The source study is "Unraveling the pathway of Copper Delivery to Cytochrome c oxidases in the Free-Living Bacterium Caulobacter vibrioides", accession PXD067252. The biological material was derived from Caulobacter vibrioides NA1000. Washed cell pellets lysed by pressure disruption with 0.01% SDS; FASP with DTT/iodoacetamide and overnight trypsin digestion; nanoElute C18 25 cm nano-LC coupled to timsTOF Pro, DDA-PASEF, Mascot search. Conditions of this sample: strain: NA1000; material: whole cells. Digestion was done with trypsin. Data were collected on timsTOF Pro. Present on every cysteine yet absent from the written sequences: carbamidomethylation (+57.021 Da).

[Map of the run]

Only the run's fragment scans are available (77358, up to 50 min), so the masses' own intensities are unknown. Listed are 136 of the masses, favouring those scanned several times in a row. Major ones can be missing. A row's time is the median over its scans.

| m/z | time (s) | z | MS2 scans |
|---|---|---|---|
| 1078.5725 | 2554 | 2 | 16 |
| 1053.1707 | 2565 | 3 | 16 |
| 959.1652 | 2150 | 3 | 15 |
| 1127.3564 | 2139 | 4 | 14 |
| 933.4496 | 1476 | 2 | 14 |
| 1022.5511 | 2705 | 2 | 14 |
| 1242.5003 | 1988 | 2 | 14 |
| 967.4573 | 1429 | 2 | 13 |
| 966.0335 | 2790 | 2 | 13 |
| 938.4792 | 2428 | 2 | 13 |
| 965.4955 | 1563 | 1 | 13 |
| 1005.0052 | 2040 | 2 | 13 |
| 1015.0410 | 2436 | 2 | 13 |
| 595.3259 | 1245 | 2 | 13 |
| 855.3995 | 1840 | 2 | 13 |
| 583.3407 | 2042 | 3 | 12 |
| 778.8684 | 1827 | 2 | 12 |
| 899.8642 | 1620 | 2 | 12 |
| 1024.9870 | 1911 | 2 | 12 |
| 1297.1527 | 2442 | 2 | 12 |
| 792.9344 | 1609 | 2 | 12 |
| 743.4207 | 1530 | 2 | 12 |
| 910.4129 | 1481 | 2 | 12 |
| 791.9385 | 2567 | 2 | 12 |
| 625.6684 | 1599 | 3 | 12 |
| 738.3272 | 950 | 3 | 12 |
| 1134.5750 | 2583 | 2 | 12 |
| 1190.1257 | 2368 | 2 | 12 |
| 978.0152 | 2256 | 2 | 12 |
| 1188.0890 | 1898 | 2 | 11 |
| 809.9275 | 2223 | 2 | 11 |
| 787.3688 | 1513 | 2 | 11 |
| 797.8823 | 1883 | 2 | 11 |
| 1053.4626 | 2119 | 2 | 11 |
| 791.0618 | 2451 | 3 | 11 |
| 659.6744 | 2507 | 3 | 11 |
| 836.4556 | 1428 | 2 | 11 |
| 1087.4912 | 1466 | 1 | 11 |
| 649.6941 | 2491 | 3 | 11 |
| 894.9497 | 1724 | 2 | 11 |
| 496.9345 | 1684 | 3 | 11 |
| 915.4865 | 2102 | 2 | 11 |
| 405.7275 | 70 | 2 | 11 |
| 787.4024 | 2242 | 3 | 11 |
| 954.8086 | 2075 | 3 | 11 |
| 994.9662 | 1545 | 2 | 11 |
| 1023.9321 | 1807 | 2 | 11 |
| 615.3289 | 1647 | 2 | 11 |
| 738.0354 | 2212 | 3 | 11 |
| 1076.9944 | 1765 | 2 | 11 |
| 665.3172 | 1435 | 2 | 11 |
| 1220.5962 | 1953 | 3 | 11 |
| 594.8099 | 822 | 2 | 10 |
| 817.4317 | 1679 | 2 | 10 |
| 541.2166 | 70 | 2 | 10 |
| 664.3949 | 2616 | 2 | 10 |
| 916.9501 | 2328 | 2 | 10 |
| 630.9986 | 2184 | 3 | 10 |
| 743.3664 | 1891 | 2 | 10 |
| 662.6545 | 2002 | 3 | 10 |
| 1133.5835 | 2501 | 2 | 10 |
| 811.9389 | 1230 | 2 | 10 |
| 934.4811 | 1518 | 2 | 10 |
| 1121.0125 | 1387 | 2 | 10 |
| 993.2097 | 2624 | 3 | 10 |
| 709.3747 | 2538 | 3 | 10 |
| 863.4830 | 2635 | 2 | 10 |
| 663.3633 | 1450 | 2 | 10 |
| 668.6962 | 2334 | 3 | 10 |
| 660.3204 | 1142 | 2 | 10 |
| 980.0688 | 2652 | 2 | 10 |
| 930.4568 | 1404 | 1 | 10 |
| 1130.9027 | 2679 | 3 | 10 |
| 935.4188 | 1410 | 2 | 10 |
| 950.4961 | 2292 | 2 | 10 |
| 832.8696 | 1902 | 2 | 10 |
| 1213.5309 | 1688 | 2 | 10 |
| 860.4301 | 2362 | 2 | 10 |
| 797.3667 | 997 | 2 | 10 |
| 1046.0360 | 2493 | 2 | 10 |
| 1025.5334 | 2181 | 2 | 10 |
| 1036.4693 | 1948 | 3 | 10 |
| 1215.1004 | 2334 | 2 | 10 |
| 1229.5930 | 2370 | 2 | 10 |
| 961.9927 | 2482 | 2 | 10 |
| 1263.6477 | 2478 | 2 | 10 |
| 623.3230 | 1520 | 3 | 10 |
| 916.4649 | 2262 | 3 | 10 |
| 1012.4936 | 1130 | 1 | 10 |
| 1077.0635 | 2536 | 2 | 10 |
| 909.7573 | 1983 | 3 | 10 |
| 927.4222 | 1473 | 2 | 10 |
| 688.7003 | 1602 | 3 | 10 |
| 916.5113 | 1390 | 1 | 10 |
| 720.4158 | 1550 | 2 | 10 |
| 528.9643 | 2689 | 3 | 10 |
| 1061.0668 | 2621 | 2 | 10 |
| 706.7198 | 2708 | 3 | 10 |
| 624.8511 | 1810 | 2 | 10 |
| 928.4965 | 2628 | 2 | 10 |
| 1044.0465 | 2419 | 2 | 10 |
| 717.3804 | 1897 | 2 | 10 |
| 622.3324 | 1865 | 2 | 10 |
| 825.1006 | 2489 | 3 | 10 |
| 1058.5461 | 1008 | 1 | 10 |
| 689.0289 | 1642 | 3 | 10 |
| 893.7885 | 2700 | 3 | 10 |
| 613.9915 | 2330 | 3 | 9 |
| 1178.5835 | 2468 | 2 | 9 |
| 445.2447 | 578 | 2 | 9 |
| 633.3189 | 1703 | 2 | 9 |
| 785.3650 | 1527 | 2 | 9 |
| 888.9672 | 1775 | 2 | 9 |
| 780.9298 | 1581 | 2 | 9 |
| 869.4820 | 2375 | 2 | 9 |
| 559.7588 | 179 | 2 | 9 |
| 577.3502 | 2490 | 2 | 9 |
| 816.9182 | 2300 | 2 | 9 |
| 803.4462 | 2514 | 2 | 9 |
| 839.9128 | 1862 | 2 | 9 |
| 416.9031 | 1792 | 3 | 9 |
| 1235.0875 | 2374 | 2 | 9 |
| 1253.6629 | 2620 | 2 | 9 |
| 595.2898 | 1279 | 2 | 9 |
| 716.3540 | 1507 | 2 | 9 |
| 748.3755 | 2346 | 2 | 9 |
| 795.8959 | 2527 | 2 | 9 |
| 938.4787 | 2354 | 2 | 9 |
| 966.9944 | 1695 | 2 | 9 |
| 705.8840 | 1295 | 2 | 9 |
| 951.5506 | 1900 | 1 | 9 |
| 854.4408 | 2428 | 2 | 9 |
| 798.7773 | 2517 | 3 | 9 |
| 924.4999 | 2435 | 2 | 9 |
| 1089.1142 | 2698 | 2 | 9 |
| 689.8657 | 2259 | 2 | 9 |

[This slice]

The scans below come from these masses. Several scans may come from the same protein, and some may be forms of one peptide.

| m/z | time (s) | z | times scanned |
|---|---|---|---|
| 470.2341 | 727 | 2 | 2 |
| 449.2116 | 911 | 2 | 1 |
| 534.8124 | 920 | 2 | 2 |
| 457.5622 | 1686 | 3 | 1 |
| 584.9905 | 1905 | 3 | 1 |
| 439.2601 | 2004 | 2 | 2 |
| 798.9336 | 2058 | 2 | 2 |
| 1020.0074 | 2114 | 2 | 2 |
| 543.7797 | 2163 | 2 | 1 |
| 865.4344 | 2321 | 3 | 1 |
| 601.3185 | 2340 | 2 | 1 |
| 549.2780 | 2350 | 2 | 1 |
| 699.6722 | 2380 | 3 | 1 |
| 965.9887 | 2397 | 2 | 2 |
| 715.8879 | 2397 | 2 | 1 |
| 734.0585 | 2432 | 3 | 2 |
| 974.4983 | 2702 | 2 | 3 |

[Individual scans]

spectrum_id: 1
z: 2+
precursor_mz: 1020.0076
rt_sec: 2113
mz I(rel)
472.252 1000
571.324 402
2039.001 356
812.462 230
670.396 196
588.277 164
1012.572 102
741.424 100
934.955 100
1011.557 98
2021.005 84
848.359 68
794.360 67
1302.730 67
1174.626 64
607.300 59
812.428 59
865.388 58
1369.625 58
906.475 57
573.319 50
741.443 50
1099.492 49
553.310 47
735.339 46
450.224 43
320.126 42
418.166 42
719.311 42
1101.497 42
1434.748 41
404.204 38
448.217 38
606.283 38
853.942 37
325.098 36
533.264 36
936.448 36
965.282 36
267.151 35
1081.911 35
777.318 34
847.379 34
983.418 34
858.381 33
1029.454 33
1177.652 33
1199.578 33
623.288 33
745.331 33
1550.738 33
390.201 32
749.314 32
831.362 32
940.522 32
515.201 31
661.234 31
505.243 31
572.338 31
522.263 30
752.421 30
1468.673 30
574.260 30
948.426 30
Candidates:
1. VAYNGTMGAYAQAAVVPAER [almost certain, 99%]
From: Quinone oxidoreductase (qor, A0A0H3CEK4)
Fragment ions:
| m/z | ion |
|---|---|
| 472.252 | y4 |
| 571.324 | y5 |
| 2039.001 | prec |
| 812.462 | y8 |
| 670.396 | y6 |
| 588.277 | b6-H2O |
| 741.424 | y7 |
| 934.955 | y18++ |
| 1011.557 | y10 |
| 848.359 | b9-NH3 |
| 794.360 | b8 |
| 1174.626 | y11 |
| 865.388 | b9 |
| 1369.625 | b14 |
| 1099.492 | b11 |
| 553.310 | y5-H2O |
| 719.311 | b7-H2O |
| 448.217 | b4 |
| 606.283 | b6 |
| 777.318 | b8-NH3 |
| 847.379 | b9-H2O |
| 1550.738 | b16-NH3 |
| 940.522 | y9 |
| 505.243 | b5 |
| 1468.673 | b15 |

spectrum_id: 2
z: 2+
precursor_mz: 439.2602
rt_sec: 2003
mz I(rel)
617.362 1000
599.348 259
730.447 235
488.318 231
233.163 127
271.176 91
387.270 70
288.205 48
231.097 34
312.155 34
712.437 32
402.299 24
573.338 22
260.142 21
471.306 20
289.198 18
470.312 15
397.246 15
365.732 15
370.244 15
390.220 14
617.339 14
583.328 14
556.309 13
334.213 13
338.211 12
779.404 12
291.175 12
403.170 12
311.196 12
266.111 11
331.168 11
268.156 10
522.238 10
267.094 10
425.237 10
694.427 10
Candidates:
1. FIETVLR [almost certain, 99%]
From: UDP-N-acetylglucosamine 4,6-dehydratase (CCNA_00233, A0A0H3C4S3)
Fragment ions:
| m/z | ion |
|---|---|
| 617.362 | y5 |
| 599.348 | y5-H2O |
| 730.447 | y6 |
| 488.318 | y4 |
| 233.163 | a2 |
| 271.176 | y2-NH3 |
| 387.270 | y3 |
| 288.205 | y2 |
| 231.097 | internal ET |
| 712.437 | y6-H2O |
| 470.312 | y4-H2O |
| 365.732 | y6++ |
| 370.244 | y3-NH3 |

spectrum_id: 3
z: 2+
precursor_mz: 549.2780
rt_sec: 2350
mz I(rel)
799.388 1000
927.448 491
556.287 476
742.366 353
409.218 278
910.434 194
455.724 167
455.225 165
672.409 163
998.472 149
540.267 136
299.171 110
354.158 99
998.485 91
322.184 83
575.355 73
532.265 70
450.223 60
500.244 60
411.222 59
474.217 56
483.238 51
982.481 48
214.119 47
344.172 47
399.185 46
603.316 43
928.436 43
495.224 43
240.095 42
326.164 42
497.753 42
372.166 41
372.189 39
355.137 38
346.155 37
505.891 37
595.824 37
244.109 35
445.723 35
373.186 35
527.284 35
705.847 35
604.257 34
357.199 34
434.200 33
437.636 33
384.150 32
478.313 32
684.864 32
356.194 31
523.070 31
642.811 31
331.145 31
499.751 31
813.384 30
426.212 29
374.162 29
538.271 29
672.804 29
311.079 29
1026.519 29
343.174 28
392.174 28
Candidates:
1. VAQGWFSFR [almost certain, 99%]
From: LacI-family transcriptional regulator (CCNA_02132, A0A0H3C9V7)
Fragment ions:
| m/z | ion |
|---|---|
| 799.388 | y6 |
| 927.448 | y7 |
| 556.287 | y4 |
| 742.366 | y5 |
| 409.218 | y3 |
| 455.724 | y7-H2O++ 13C |
| 455.225 | y7-H2O++ |
| 540.267 | prec-H2O++ |
| 299.171 | b3 |
| 998.485 | y8 |
| 322.184 | y2 |
| 372.166 | internal QGW |
| 244.109 | internal GW |
| 356.194 | b4 |
| 499.751 | y8++ |
| 538.271 | y4-H2O |

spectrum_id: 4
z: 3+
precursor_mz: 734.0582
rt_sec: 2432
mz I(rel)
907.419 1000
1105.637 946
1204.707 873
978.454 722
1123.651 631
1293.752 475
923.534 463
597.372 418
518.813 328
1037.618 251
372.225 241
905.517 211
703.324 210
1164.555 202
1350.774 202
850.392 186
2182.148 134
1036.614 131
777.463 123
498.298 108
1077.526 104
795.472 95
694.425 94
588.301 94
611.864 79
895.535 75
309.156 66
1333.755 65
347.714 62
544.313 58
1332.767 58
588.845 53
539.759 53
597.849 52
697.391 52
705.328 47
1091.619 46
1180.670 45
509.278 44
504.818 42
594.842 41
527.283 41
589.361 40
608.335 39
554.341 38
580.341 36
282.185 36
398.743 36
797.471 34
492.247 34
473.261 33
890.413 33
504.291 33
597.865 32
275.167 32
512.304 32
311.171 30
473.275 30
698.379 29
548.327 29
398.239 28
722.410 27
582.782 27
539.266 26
Candidates:
1. LRLDVPTQLSVAGFDDTPGAK [almost certain, 99%]
From: LacI-family transcriptional regulator (CCNA_02132, A0A0H3C9V7)
Fragment ions:
| m/z | ion |
|---|---|
| 907.419 | y9 |
| 1105.637 | b10-H2O |
| 1204.707 | b11-H2O |
| 978.454 | y10 |
| 1123.651 | b10 |
| 1293.752 | b12 |
| 923.534 | b8 |
| 597.372 | b5 |
| 518.813 | b9++ |
| 372.225 | y4 |
| 905.517 | b8-H2O |
| 703.324 | y7 |
| 1164.555 | y12 |
| 1350.774 | b13 |
| 850.392 | y8 |
| 1036.614 | b9 |
| 777.463 | b7-H2O |
| 498.298 | b4 |
| 1077.526 | y11 |
| 795.472 | b7 |
| 694.425 | b6 |
| 588.301 | y6 |
| 611.864 | b11++ |
| 895.535 | a8 |
| 1333.755 | b13-NH3 |
| 347.714 | b6++ |
| 1332.767 | b13-H2O |
| 527.283 | internal PTQLS |
| 580.341 | b5-NH3 |
| 275.167 | y3 |
| 473.275 | y5 |
| 398.239 | b7++ |
| 582.782 | y12++ |
| 539.266 | y11++ |

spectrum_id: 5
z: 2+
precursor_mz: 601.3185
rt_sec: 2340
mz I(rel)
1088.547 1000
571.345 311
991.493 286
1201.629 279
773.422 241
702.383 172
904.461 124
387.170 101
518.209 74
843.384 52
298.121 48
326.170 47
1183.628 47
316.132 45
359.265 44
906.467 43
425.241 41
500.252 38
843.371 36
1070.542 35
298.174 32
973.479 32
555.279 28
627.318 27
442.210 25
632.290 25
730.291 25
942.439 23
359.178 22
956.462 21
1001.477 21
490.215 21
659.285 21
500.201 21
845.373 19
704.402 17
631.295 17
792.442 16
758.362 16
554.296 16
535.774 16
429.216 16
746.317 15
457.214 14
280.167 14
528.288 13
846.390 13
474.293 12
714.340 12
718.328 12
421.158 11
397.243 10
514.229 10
Candidates:
1. IPSMAMPDLVK [almost certain, 99%]
From: UDP-N-acetylglucosamine 4,6-dehydratase (CCNA_00233, A0A0H3C4S3)
Fragment ions:
| m/z | ion |
|---|---|
| 1088.547 | y10 |
| 571.345 | y5 |
| 991.493 | y9 |
| 1201.629 | prec |
| 773.422 | y7 |
| 702.383 | y6 |
| 904.461 | y8 |
| 387.170 | internal PSMA |
| 518.209 | internal PSMAM |
| 298.121 | internal PSM-H2O |
| 326.170 | internal PDL |
| 316.132 | internal PSM |
| 359.265 | y3 |
| 425.241 | internal PDLV |
| 500.252 | b5 |
| 843.371 | b8 |
| 1070.542 | y10-H2O |
| 298.174 | b3 |
| 973.479 | y9-H2O |
| 956.462 | b9 |
| 631.295 | b6 |
| 535.774 | y10-H2O++ |
| 429.216 | b4 |
| 457.214 | internal MPDL |
| 280.167 | b3-H2O |
| 474.293 | y4 |
| 421.158 | internal SMAM |

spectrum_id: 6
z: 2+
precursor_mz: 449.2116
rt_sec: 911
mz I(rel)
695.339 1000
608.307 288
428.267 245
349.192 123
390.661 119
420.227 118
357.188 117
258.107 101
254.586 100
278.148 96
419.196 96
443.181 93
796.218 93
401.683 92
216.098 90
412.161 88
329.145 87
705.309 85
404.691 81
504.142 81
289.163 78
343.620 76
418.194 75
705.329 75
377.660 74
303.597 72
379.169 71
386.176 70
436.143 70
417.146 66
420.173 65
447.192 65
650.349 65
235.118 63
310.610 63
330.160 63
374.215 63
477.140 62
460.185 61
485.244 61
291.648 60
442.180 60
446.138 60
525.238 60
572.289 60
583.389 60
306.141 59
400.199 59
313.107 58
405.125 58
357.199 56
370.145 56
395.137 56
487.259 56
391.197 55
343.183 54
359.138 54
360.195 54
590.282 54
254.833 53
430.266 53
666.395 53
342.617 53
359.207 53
Candidates:
1. AMSSTAAMK [almost certain, 99%]
From: UDP-N-acetylglucosamine 4,6-dehydratase (CCNA_00233, A0A0H3C4S3)
Fragment ions:
| m/z | ion |
|---|---|
| 695.339 | y7 |
| 608.307 | y6 |
| 349.192 | y3 |
| 420.227 | y4 |
| 404.691 | y8-H2O++ |
| 460.185 | b5-H2O |
| 359.138 | b4-H2O |

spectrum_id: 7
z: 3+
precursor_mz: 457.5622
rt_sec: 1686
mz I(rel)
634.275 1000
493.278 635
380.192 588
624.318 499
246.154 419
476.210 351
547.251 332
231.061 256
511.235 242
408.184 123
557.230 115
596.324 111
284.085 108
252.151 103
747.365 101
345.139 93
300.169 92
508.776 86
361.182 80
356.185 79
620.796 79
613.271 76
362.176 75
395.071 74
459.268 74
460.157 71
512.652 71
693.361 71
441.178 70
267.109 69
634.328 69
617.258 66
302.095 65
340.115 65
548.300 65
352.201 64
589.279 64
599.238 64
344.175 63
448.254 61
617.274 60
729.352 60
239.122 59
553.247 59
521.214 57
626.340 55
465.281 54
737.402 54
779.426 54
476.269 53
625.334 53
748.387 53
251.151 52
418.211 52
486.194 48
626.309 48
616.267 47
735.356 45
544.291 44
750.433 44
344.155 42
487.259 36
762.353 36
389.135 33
Candidates:
1. LHEIMISADDAR [almost certain, 99%]
From: UDP-N-acetylglucosamine 4,6-dehydratase (CCNA_00233, A0A0H3C4S3)
Fragment ions:
| m/z | ion |
|---|---|
| 634.275 | y6 |
| 493.278 | b4 |
| 380.192 | b3 |
| 624.318 | b5 |
| 246.154 | y2 |
| 476.210 | y4 |
| 547.251 | y5 |
| 231.061 | internal DD |
| 511.235 | internal HEIM |
| 596.324 | a5 |
| 747.365 | y7 |
| 361.182 | y3 |
| 267.109 | internal HE |
| 617.258 | y6-NH3 |
| 352.201 | a3 |
| 729.352 | y7-H2O |
| 465.281 | a4 |
| 737.402 | b6 |
| 251.151 | b2 |
| 616.267 | y6-H2O |
| 344.155 | y3-NH3 |
| 487.259 | internal EIMI |

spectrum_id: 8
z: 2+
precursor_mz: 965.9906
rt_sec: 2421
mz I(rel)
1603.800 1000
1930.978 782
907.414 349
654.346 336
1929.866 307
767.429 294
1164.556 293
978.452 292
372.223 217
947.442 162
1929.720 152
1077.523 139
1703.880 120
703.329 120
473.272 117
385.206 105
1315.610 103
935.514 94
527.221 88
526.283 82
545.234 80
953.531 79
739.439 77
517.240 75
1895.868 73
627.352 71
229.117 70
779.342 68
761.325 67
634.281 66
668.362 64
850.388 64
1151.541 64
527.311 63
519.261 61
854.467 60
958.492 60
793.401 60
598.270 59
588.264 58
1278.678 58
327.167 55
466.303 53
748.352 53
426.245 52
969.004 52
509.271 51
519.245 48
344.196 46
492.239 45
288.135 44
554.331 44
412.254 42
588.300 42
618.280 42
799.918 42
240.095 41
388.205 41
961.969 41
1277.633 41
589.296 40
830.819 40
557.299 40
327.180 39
Relative to scan 4, this peptide measures about 269.19 Da lighter. Recurring here: that scan's y5, y6, y7, y8, y9, y10, y11 and y12. Shifted by that mass: that scan's b4 to 229.117 (b2 here), b7 to 526.283 (b5 here), b8 to 654.346 (b6 here), b9 to 767.429 (b7 here), b10 to 854.467 (b8 here).
Candidates:
1. LDVPTQLSVAGFDDTPGAK [almost certain, 99%]
From: LacI-family transcriptional regulator (CCNA_02132, A0A0H3C9V7)
Fragment ions:
| m/z | ion |
|---|---|
| 1603.800 | y16 |
| 1930.978 | prec |
| 907.414 | y9 |
| 654.346 | b6 |
| 767.429 | b7 |
| 1164.556 | y12 |
| 978.452 | y10 |
| 372.223 | y4 |
| 1077.523 | y11 |
| 703.329 | y7 |
| 473.272 | y5 |
| 935.514 | b9-H2O |
| 526.283 | b5 |
| 953.531 | b9 |
| 739.439 | a7 |
| 229.117 | b2 |
| 850.388 | y8 |
| 854.467 | b8 |
| 793.401 | y16-H2O++ |
| 327.167 | internal PTQ |
| 588.300 | y6 |
| 1277.633 | y13 |

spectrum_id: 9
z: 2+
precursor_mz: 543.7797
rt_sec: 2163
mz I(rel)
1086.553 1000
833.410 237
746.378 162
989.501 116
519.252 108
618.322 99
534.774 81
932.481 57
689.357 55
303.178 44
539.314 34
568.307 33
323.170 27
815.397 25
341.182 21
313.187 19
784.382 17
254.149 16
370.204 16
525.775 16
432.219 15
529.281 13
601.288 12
Candidates: no confident match

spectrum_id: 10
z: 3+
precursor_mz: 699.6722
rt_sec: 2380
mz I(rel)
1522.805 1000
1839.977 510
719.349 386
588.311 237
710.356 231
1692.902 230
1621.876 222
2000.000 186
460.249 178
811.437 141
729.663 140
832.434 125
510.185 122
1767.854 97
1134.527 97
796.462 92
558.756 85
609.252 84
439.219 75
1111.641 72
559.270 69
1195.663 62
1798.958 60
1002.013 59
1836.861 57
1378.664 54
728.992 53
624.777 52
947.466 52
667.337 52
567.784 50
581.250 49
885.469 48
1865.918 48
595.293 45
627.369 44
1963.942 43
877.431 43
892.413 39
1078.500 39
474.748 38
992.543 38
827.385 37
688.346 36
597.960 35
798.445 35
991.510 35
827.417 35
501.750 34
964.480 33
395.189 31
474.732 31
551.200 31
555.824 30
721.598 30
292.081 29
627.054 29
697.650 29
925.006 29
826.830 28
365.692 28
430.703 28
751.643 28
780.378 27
Candidates:
1. QPIHAMAGAAADMLMQGVER [highly likely, 90%]
From: LacI-family transcriptional regulator (CCNA_02132, A0A0H3C9V7)
Fragment ions:
| m/z | ion |
|---|---|
| 719.349 | y6 |
| 588.311 | y5 |
| 460.249 | y4 |
| 832.434 | y7 |
| 1134.527 | b12 |
| 558.756 | b12-H2O++ |
| 439.219 | b9++ |
| 1378.664 | b14 |
| 624.777 | b13-NH3++ |
| 877.431 | b9 |
| 1078.500 | y9 |
| 501.750 | b11-NH3++ |
| 395.189 | b8-NH3++ |
| 474.732 | b10++ |
| 430.703 | b9-NH3++ |

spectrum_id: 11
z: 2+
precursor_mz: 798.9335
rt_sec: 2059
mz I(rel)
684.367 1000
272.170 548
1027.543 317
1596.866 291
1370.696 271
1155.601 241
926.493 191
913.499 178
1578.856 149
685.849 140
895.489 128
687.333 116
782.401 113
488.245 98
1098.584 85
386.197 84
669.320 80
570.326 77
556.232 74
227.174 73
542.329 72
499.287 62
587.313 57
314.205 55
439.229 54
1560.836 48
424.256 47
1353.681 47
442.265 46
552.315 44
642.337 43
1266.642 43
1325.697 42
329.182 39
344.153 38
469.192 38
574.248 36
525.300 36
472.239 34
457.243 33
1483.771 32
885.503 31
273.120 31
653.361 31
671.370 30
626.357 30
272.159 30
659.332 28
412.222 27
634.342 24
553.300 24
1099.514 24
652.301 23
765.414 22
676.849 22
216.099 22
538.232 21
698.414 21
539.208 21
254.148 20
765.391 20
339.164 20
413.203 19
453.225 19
Candidates:
1. LLSQGATELPVTDPR [almost certain, 99%]
From: UDP-N-acetylglucosamine 4,6-dehydratase (CCNA_00233, A0A0H3C4S3)
Fragment ions:
| m/z | ion |
|---|---|
| 684.367 | y6 |
| 272.170 | y2 |
| 1027.543 | y9 |
| 1596.866 | prec |
| 1370.696 | y13 |
| 1155.601 | y11 |
| 926.493 | y8 |
| 913.499 | b9 |
| 685.849 | y13++ |
| 895.489 | b9-H2O |
| 782.401 | b8-H2O |
| 488.245 | y4 |
| 1098.584 | y10 |
| 570.326 | b6 |
| 227.174 | b2 |
| 542.329 | a6 |
| 499.287 | b5 |
| 587.313 | y5 |
| 314.205 | b3 |
| 424.256 | b4-H2O |
| 1353.681 | y13-NH3 |
| 442.265 | b4 |
| 552.315 | b6-H2O |
| 642.337 | y12++ |
| 1266.642 | y12-NH3 |
| 1325.697 | b13 |
| 329.182 | internal LSQ |
| 1483.771 | y14 |
| 885.503 | a9 |
| 273.120 | internal SQG |
| 653.361 | b7-H2O |
| 671.370 | b7 |
| 553.300 | b6-NH3 |
| 676.849 | y13-H2O++ |
| 216.099 | internal SQ |
| 413.203 | internal PVTD |

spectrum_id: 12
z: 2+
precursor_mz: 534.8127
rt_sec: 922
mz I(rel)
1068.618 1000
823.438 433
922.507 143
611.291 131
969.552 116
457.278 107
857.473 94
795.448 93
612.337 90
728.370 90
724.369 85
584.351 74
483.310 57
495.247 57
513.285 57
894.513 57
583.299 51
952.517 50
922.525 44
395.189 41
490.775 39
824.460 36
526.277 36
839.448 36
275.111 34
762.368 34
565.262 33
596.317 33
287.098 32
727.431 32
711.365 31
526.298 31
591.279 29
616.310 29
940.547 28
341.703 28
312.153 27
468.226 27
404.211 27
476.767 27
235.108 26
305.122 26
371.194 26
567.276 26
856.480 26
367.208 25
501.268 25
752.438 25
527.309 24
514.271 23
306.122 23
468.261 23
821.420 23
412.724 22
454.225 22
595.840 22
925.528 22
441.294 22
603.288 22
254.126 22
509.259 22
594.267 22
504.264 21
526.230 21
Candidates:
1. VLNREPNVK [almost certain, 99%]
From: LacI-family transcriptional regulator (CCNA_02132, A0A0H3C9V7)
Fragment ions:
| m/z | ion |
|---|---|
| 1068.618 | prec |
| 823.438 | b7 |
| 922.507 | b8 |
| 969.552 | y8 |
| 457.278 | y4 |
| 795.448 | a7 |
| 612.337 | b5 |
| 584.351 | a5 |
| 483.310 | b4 |
| 894.513 | a8 |
| 952.517 | y8-NH3 |
| 839.448 | y7-NH3 |
| 526.298 | prec-NH3++ |
| 476.767 | y8-NH3++ |
| 856.480 | y7 |

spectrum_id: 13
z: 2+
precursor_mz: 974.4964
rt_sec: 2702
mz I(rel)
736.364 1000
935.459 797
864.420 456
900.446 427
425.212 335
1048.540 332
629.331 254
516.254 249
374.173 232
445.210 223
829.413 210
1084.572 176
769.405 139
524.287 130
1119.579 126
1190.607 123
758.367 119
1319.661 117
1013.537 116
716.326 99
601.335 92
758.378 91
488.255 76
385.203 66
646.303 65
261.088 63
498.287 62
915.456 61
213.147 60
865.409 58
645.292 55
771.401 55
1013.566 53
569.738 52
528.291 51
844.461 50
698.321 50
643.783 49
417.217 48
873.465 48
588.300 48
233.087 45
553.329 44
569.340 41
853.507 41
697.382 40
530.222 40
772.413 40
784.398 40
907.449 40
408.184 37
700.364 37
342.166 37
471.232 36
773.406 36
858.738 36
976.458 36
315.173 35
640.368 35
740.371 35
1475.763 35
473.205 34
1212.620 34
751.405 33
Candidates:
1. MELAALEAALAQPDVSYR [almost certain, 99%]
From: Low-specificity L-threonine aldolase (CCNA_03190, A0A0H3CBP0)
Fragment ions:
| m/z | ion |
|---|---|
| 736.364 | y6 |
| 935.459 | y8 |
| 864.420 | y7 |
| 900.446 | b9 |
| 425.212 | y3 |
| 1048.540 | y9 |
| 629.331 | b6 |
| 516.254 | b5 |
| 374.173 | b3 |
| 445.210 | b4 |
| 829.413 | b8 |
| 1084.572 | b11 |
| 524.287 | y4 |
| 1119.579 | y10 |
| 1190.607 | y11 |
| 1319.661 | y12 |
| 1013.537 | b10 |
| 601.335 | a6 |
| 758.378 | b7 |
| 488.255 | a5 |
| 261.088 | b2 |
| 844.461 | y16++ |
| 417.217 | a4 |
| 408.184 | y3-NH3 |
| 740.371 | b7-H2O |
| 1212.620 | b12 |

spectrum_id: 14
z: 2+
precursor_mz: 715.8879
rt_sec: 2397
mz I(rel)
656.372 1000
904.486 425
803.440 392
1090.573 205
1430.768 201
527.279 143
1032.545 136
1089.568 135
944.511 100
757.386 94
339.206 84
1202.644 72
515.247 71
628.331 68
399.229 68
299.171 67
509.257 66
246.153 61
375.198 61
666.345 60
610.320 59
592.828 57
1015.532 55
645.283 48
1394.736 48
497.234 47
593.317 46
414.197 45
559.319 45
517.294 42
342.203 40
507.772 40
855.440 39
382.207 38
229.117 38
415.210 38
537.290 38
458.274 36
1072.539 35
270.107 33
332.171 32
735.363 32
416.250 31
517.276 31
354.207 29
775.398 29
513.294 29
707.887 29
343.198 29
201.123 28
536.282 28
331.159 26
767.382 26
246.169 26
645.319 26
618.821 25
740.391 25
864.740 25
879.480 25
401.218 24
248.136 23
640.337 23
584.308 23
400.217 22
Candidates:
1. IDIGQTFPLAEAR [almost certain, 99%]
From: Quinone oxidoreductase (qor, A0A0H3CEK4)
Fragment ions:
| m/z | ion |
|---|---|
| 656.372 | y6 |
| 904.486 | y8 |
| 803.440 | y7 |
| 1430.768 | prec |
| 527.279 | b5 |
| 1032.545 | y9 |
| 1089.568 | y10 |
| 757.386 | b7-H2O |
| 1202.644 | y11 |
| 628.331 | b6 |
| 299.171 | internal IGQ |
| 246.153 | y2 |
| 375.198 | y3 |
| 610.320 | b6-H2O |
| 592.828 | y11-H2O++ |
| 593.317 | y11-NH3++ |
| 414.197 | internal DIGQ |
| 559.319 | y5 |
| 342.203 | b3 |
| 507.772 | y9-H2O++ |
| 229.117 | b2 |
| 1072.539 | y10-NH3 |
| 775.398 | b7 |
| 201.123 | a2 |
| 536.282 | y10-H2O++ |
| 400.217 | internal IGQT |

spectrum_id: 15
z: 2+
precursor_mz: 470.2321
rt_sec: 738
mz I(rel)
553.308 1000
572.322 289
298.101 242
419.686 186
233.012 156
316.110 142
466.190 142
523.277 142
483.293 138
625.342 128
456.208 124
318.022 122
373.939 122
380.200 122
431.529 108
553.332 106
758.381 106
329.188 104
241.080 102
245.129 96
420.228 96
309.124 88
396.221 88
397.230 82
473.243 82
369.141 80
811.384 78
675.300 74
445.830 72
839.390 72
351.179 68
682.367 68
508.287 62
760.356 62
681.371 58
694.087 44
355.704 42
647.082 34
Candidates:
1. EEGAPPPSR [highly likely, 90%]
From: LacI-family transcriptional regulator (CCNA_02132, A0A0H3C9V7)
Fragment ions:
| m/z | ion |
|---|---|
| 553.308 | y5 |
| 298.101 | b3-H2O |
| 316.110 | b3 |
| 466.190 | b5-H2O |
| 241.080 | b2-H2O |
| 245.129 | y2-NH3 |
| 369.141 | b4-H2O |
| 681.371 | y7 |

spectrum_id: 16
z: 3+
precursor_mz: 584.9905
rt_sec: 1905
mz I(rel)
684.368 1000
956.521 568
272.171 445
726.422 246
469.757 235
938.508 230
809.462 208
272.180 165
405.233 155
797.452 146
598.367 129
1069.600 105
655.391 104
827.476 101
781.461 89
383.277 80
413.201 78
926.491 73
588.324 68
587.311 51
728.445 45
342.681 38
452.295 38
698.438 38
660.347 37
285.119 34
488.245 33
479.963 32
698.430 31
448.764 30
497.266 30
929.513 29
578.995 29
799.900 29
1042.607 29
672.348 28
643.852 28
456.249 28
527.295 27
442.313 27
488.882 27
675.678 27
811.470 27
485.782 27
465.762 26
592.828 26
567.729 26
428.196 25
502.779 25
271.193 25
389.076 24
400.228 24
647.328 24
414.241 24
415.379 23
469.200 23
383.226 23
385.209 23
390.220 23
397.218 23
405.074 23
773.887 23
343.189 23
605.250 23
Relative to scan 11, this peptide measures about 156.10 Da heavier. Recurring here: that scan's y2, y4, y5, y6 and y8. Shifted by that mass: scan 11's b2 to 383.277 (b3 here), b4 to 598.367 (b5 here), b5 to 655.391 (b6 here), b6 to 726.422 (b7 here), b7 to 827.476 (b8 here).
Candidates:
1. RLLSQGATELPVTDPR [almost certain, 99%]
From: UDP-N-acetylglucosamine 4,6-dehydratase (CCNA_00233, A0A0H3C4S3)
Fragment ions:
| m/z | ion |
|---|---|
| 684.368 | y6 |
| 956.521 | b9 |
| 272.171 | y2 |
| 726.422 | b7 |
| 469.757 | b9-H2O++ |
| 938.508 | b9-H2O |
| 809.462 | b8-H2O |
| 405.233 | b8-H2O++ |
| 797.452 | y7 |
| 598.367 | b5 |
| 1069.600 | b10 |
| 655.391 | b6 |
| 827.476 | b8 |
| 383.277 | b3 |
| 413.201 | internal PVTD |
| 926.491 | y8 |
| 587.311 | y5 |
| 342.681 | y6++ |
| 452.295 | b4-H2O |
| 488.245 | y4 |
| 698.430 | a7 |
| 578.995 | prec-H2O+++ |
| 414.241 | b8++ |
| 390.220 | y7-H2O++ |

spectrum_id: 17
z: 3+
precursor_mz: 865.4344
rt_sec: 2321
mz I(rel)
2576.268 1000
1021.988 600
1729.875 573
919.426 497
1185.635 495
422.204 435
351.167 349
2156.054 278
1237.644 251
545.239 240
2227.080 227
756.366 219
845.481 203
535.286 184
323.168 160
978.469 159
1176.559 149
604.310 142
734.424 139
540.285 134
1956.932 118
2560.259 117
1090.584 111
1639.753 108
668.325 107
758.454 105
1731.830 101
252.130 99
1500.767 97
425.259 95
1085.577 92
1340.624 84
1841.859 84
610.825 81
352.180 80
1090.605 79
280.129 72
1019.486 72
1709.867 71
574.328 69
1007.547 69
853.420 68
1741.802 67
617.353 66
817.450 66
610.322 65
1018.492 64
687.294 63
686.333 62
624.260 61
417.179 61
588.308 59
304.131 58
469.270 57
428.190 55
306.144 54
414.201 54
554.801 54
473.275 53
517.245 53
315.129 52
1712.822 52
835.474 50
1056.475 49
Candidates:
1. QPAAALSLTTATEYGTVYSEDHLR [highly likely, 90%]
From: Low-specificity L-threonine aldolase (CCNA_03190, A0A0H3CBP0)
Fragment ions:
| m/z | ion |
|---|---|
| 1021.988 | y18++ |
| 919.426 | y7 |
| 422.204 | b5-NH3 |
| 351.167 | b4-NH3 |
| 2156.054 | y19 |
| 1237.644 | b13-H2O |
| 2227.080 | y20 |
| 756.366 | y6 |
| 535.286 | b6-NH3 |
| 978.469 | y17++ |
| 1176.559 | y10 |
| 734.424 | b8-H2O |
| 540.285 | y4 |
| 425.259 | y3 |
| 280.129 | b3-NH3 |
| 1019.486 | y8 13C |
| 1007.547 | b11-H2O |
| 1741.802 | y15 |
| 1018.492 | y8 |
| 835.474 | b9-H2O |

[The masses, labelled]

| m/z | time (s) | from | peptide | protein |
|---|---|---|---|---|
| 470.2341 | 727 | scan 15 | EEGAPPPSR | LacI-family transcriptional regulator (A0A0H3C9V7) |
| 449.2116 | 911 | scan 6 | AMSSTAAMK | UDP-N-acetylglucosamine 4,6-dehydratase (A0A0H3C4S3) |
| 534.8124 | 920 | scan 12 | VLNREPNVK | LacI-family transcriptional regulator (A0A0H3C9V7) |
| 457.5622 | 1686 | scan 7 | LHEIMISADDAR | UDP-N-acetylglucosamine 4,6-dehydratase (A0A0H3C4S3) |
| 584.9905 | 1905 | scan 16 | RLLSQGATELPVTDPR | UDP-N-acetylglucosamine 4,6-dehydratase (A0A0H3C4S3) |
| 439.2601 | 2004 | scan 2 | FIETVLR | UDP-N-acetylglucosamine 4,6-dehydratase (A0A0H3C4S3) |
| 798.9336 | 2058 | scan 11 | LLSQGATELPVTDPR | UDP-N-acetylglucosamine 4,6-dehydratase (A0A0H3C4S3) |
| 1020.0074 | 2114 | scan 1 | VAYNGTMGAYAQAAVVPAER | qor |
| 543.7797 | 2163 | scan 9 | unlabelled | - |
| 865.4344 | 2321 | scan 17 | QPAAALSLTTATEYGTVYSEDHLR | Low-specificity L-threonine aldolase (A0A0H3CBP0) |
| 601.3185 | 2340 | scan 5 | IPSMAMPDLVK | UDP-N-acetylglucosamine 4,6-dehydratase (A0A0H3C4S3) |
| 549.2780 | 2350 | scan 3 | VAQGWFSFR | LacI-family transcriptional regulator (A0A0H3C9V7) |
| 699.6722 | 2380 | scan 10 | QPIHAMAGAAADMLMQGVER | LacI-family transcriptional regulator (A0A0H3C9V7) |
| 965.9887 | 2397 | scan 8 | LDVPTQLSVAGFDDTPGAK | LacI-family transcriptional regulator (A0A0H3C9V7) |
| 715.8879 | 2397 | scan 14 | IDIGQTFPLAEAR | qor |
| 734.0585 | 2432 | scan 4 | LRLDVPTQLSVAGFDDTPGAK | LacI-family transcriptional regulator (A0A0H3C9V7) |
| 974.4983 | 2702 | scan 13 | MELAALEAALAQPDVSYR | Low-specificity L-threonine aldolase (A0A0H3CBP0) |

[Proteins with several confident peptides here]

- Scans 1 and 14: 2 peptides of Quinone oxidoreductase (qor, A0A0H3CEK4). These scans cover residues 83-102 and 290-302 of its 321 residues.
- Scans 2, 5, 6, 7, 11 and 16: 6 peptides of UDP-N-acetylglucosamine 4,6-dehydratase (CCNA_00233, A0A0H3C4S3). These scans cover residues 29-35, 197-212, 244-263 and 273-284 of its 345 residues.
- Scans 3, 4, 8, 10, 12 and 15: 6 peptides of LacI-family transcriptional regulator (CCNA_02132, A0A0H3C9V7). These scans cover residues 24-32, 218-226, 263-283 and 294-322 of its 339 residues.
- Scans 13 and 17: 2 peptides of Low-specificity L-threonine aldolase (CCNA_03190, A0A0H3CBP0). These scans cover residues 120-161 of its 344 residues.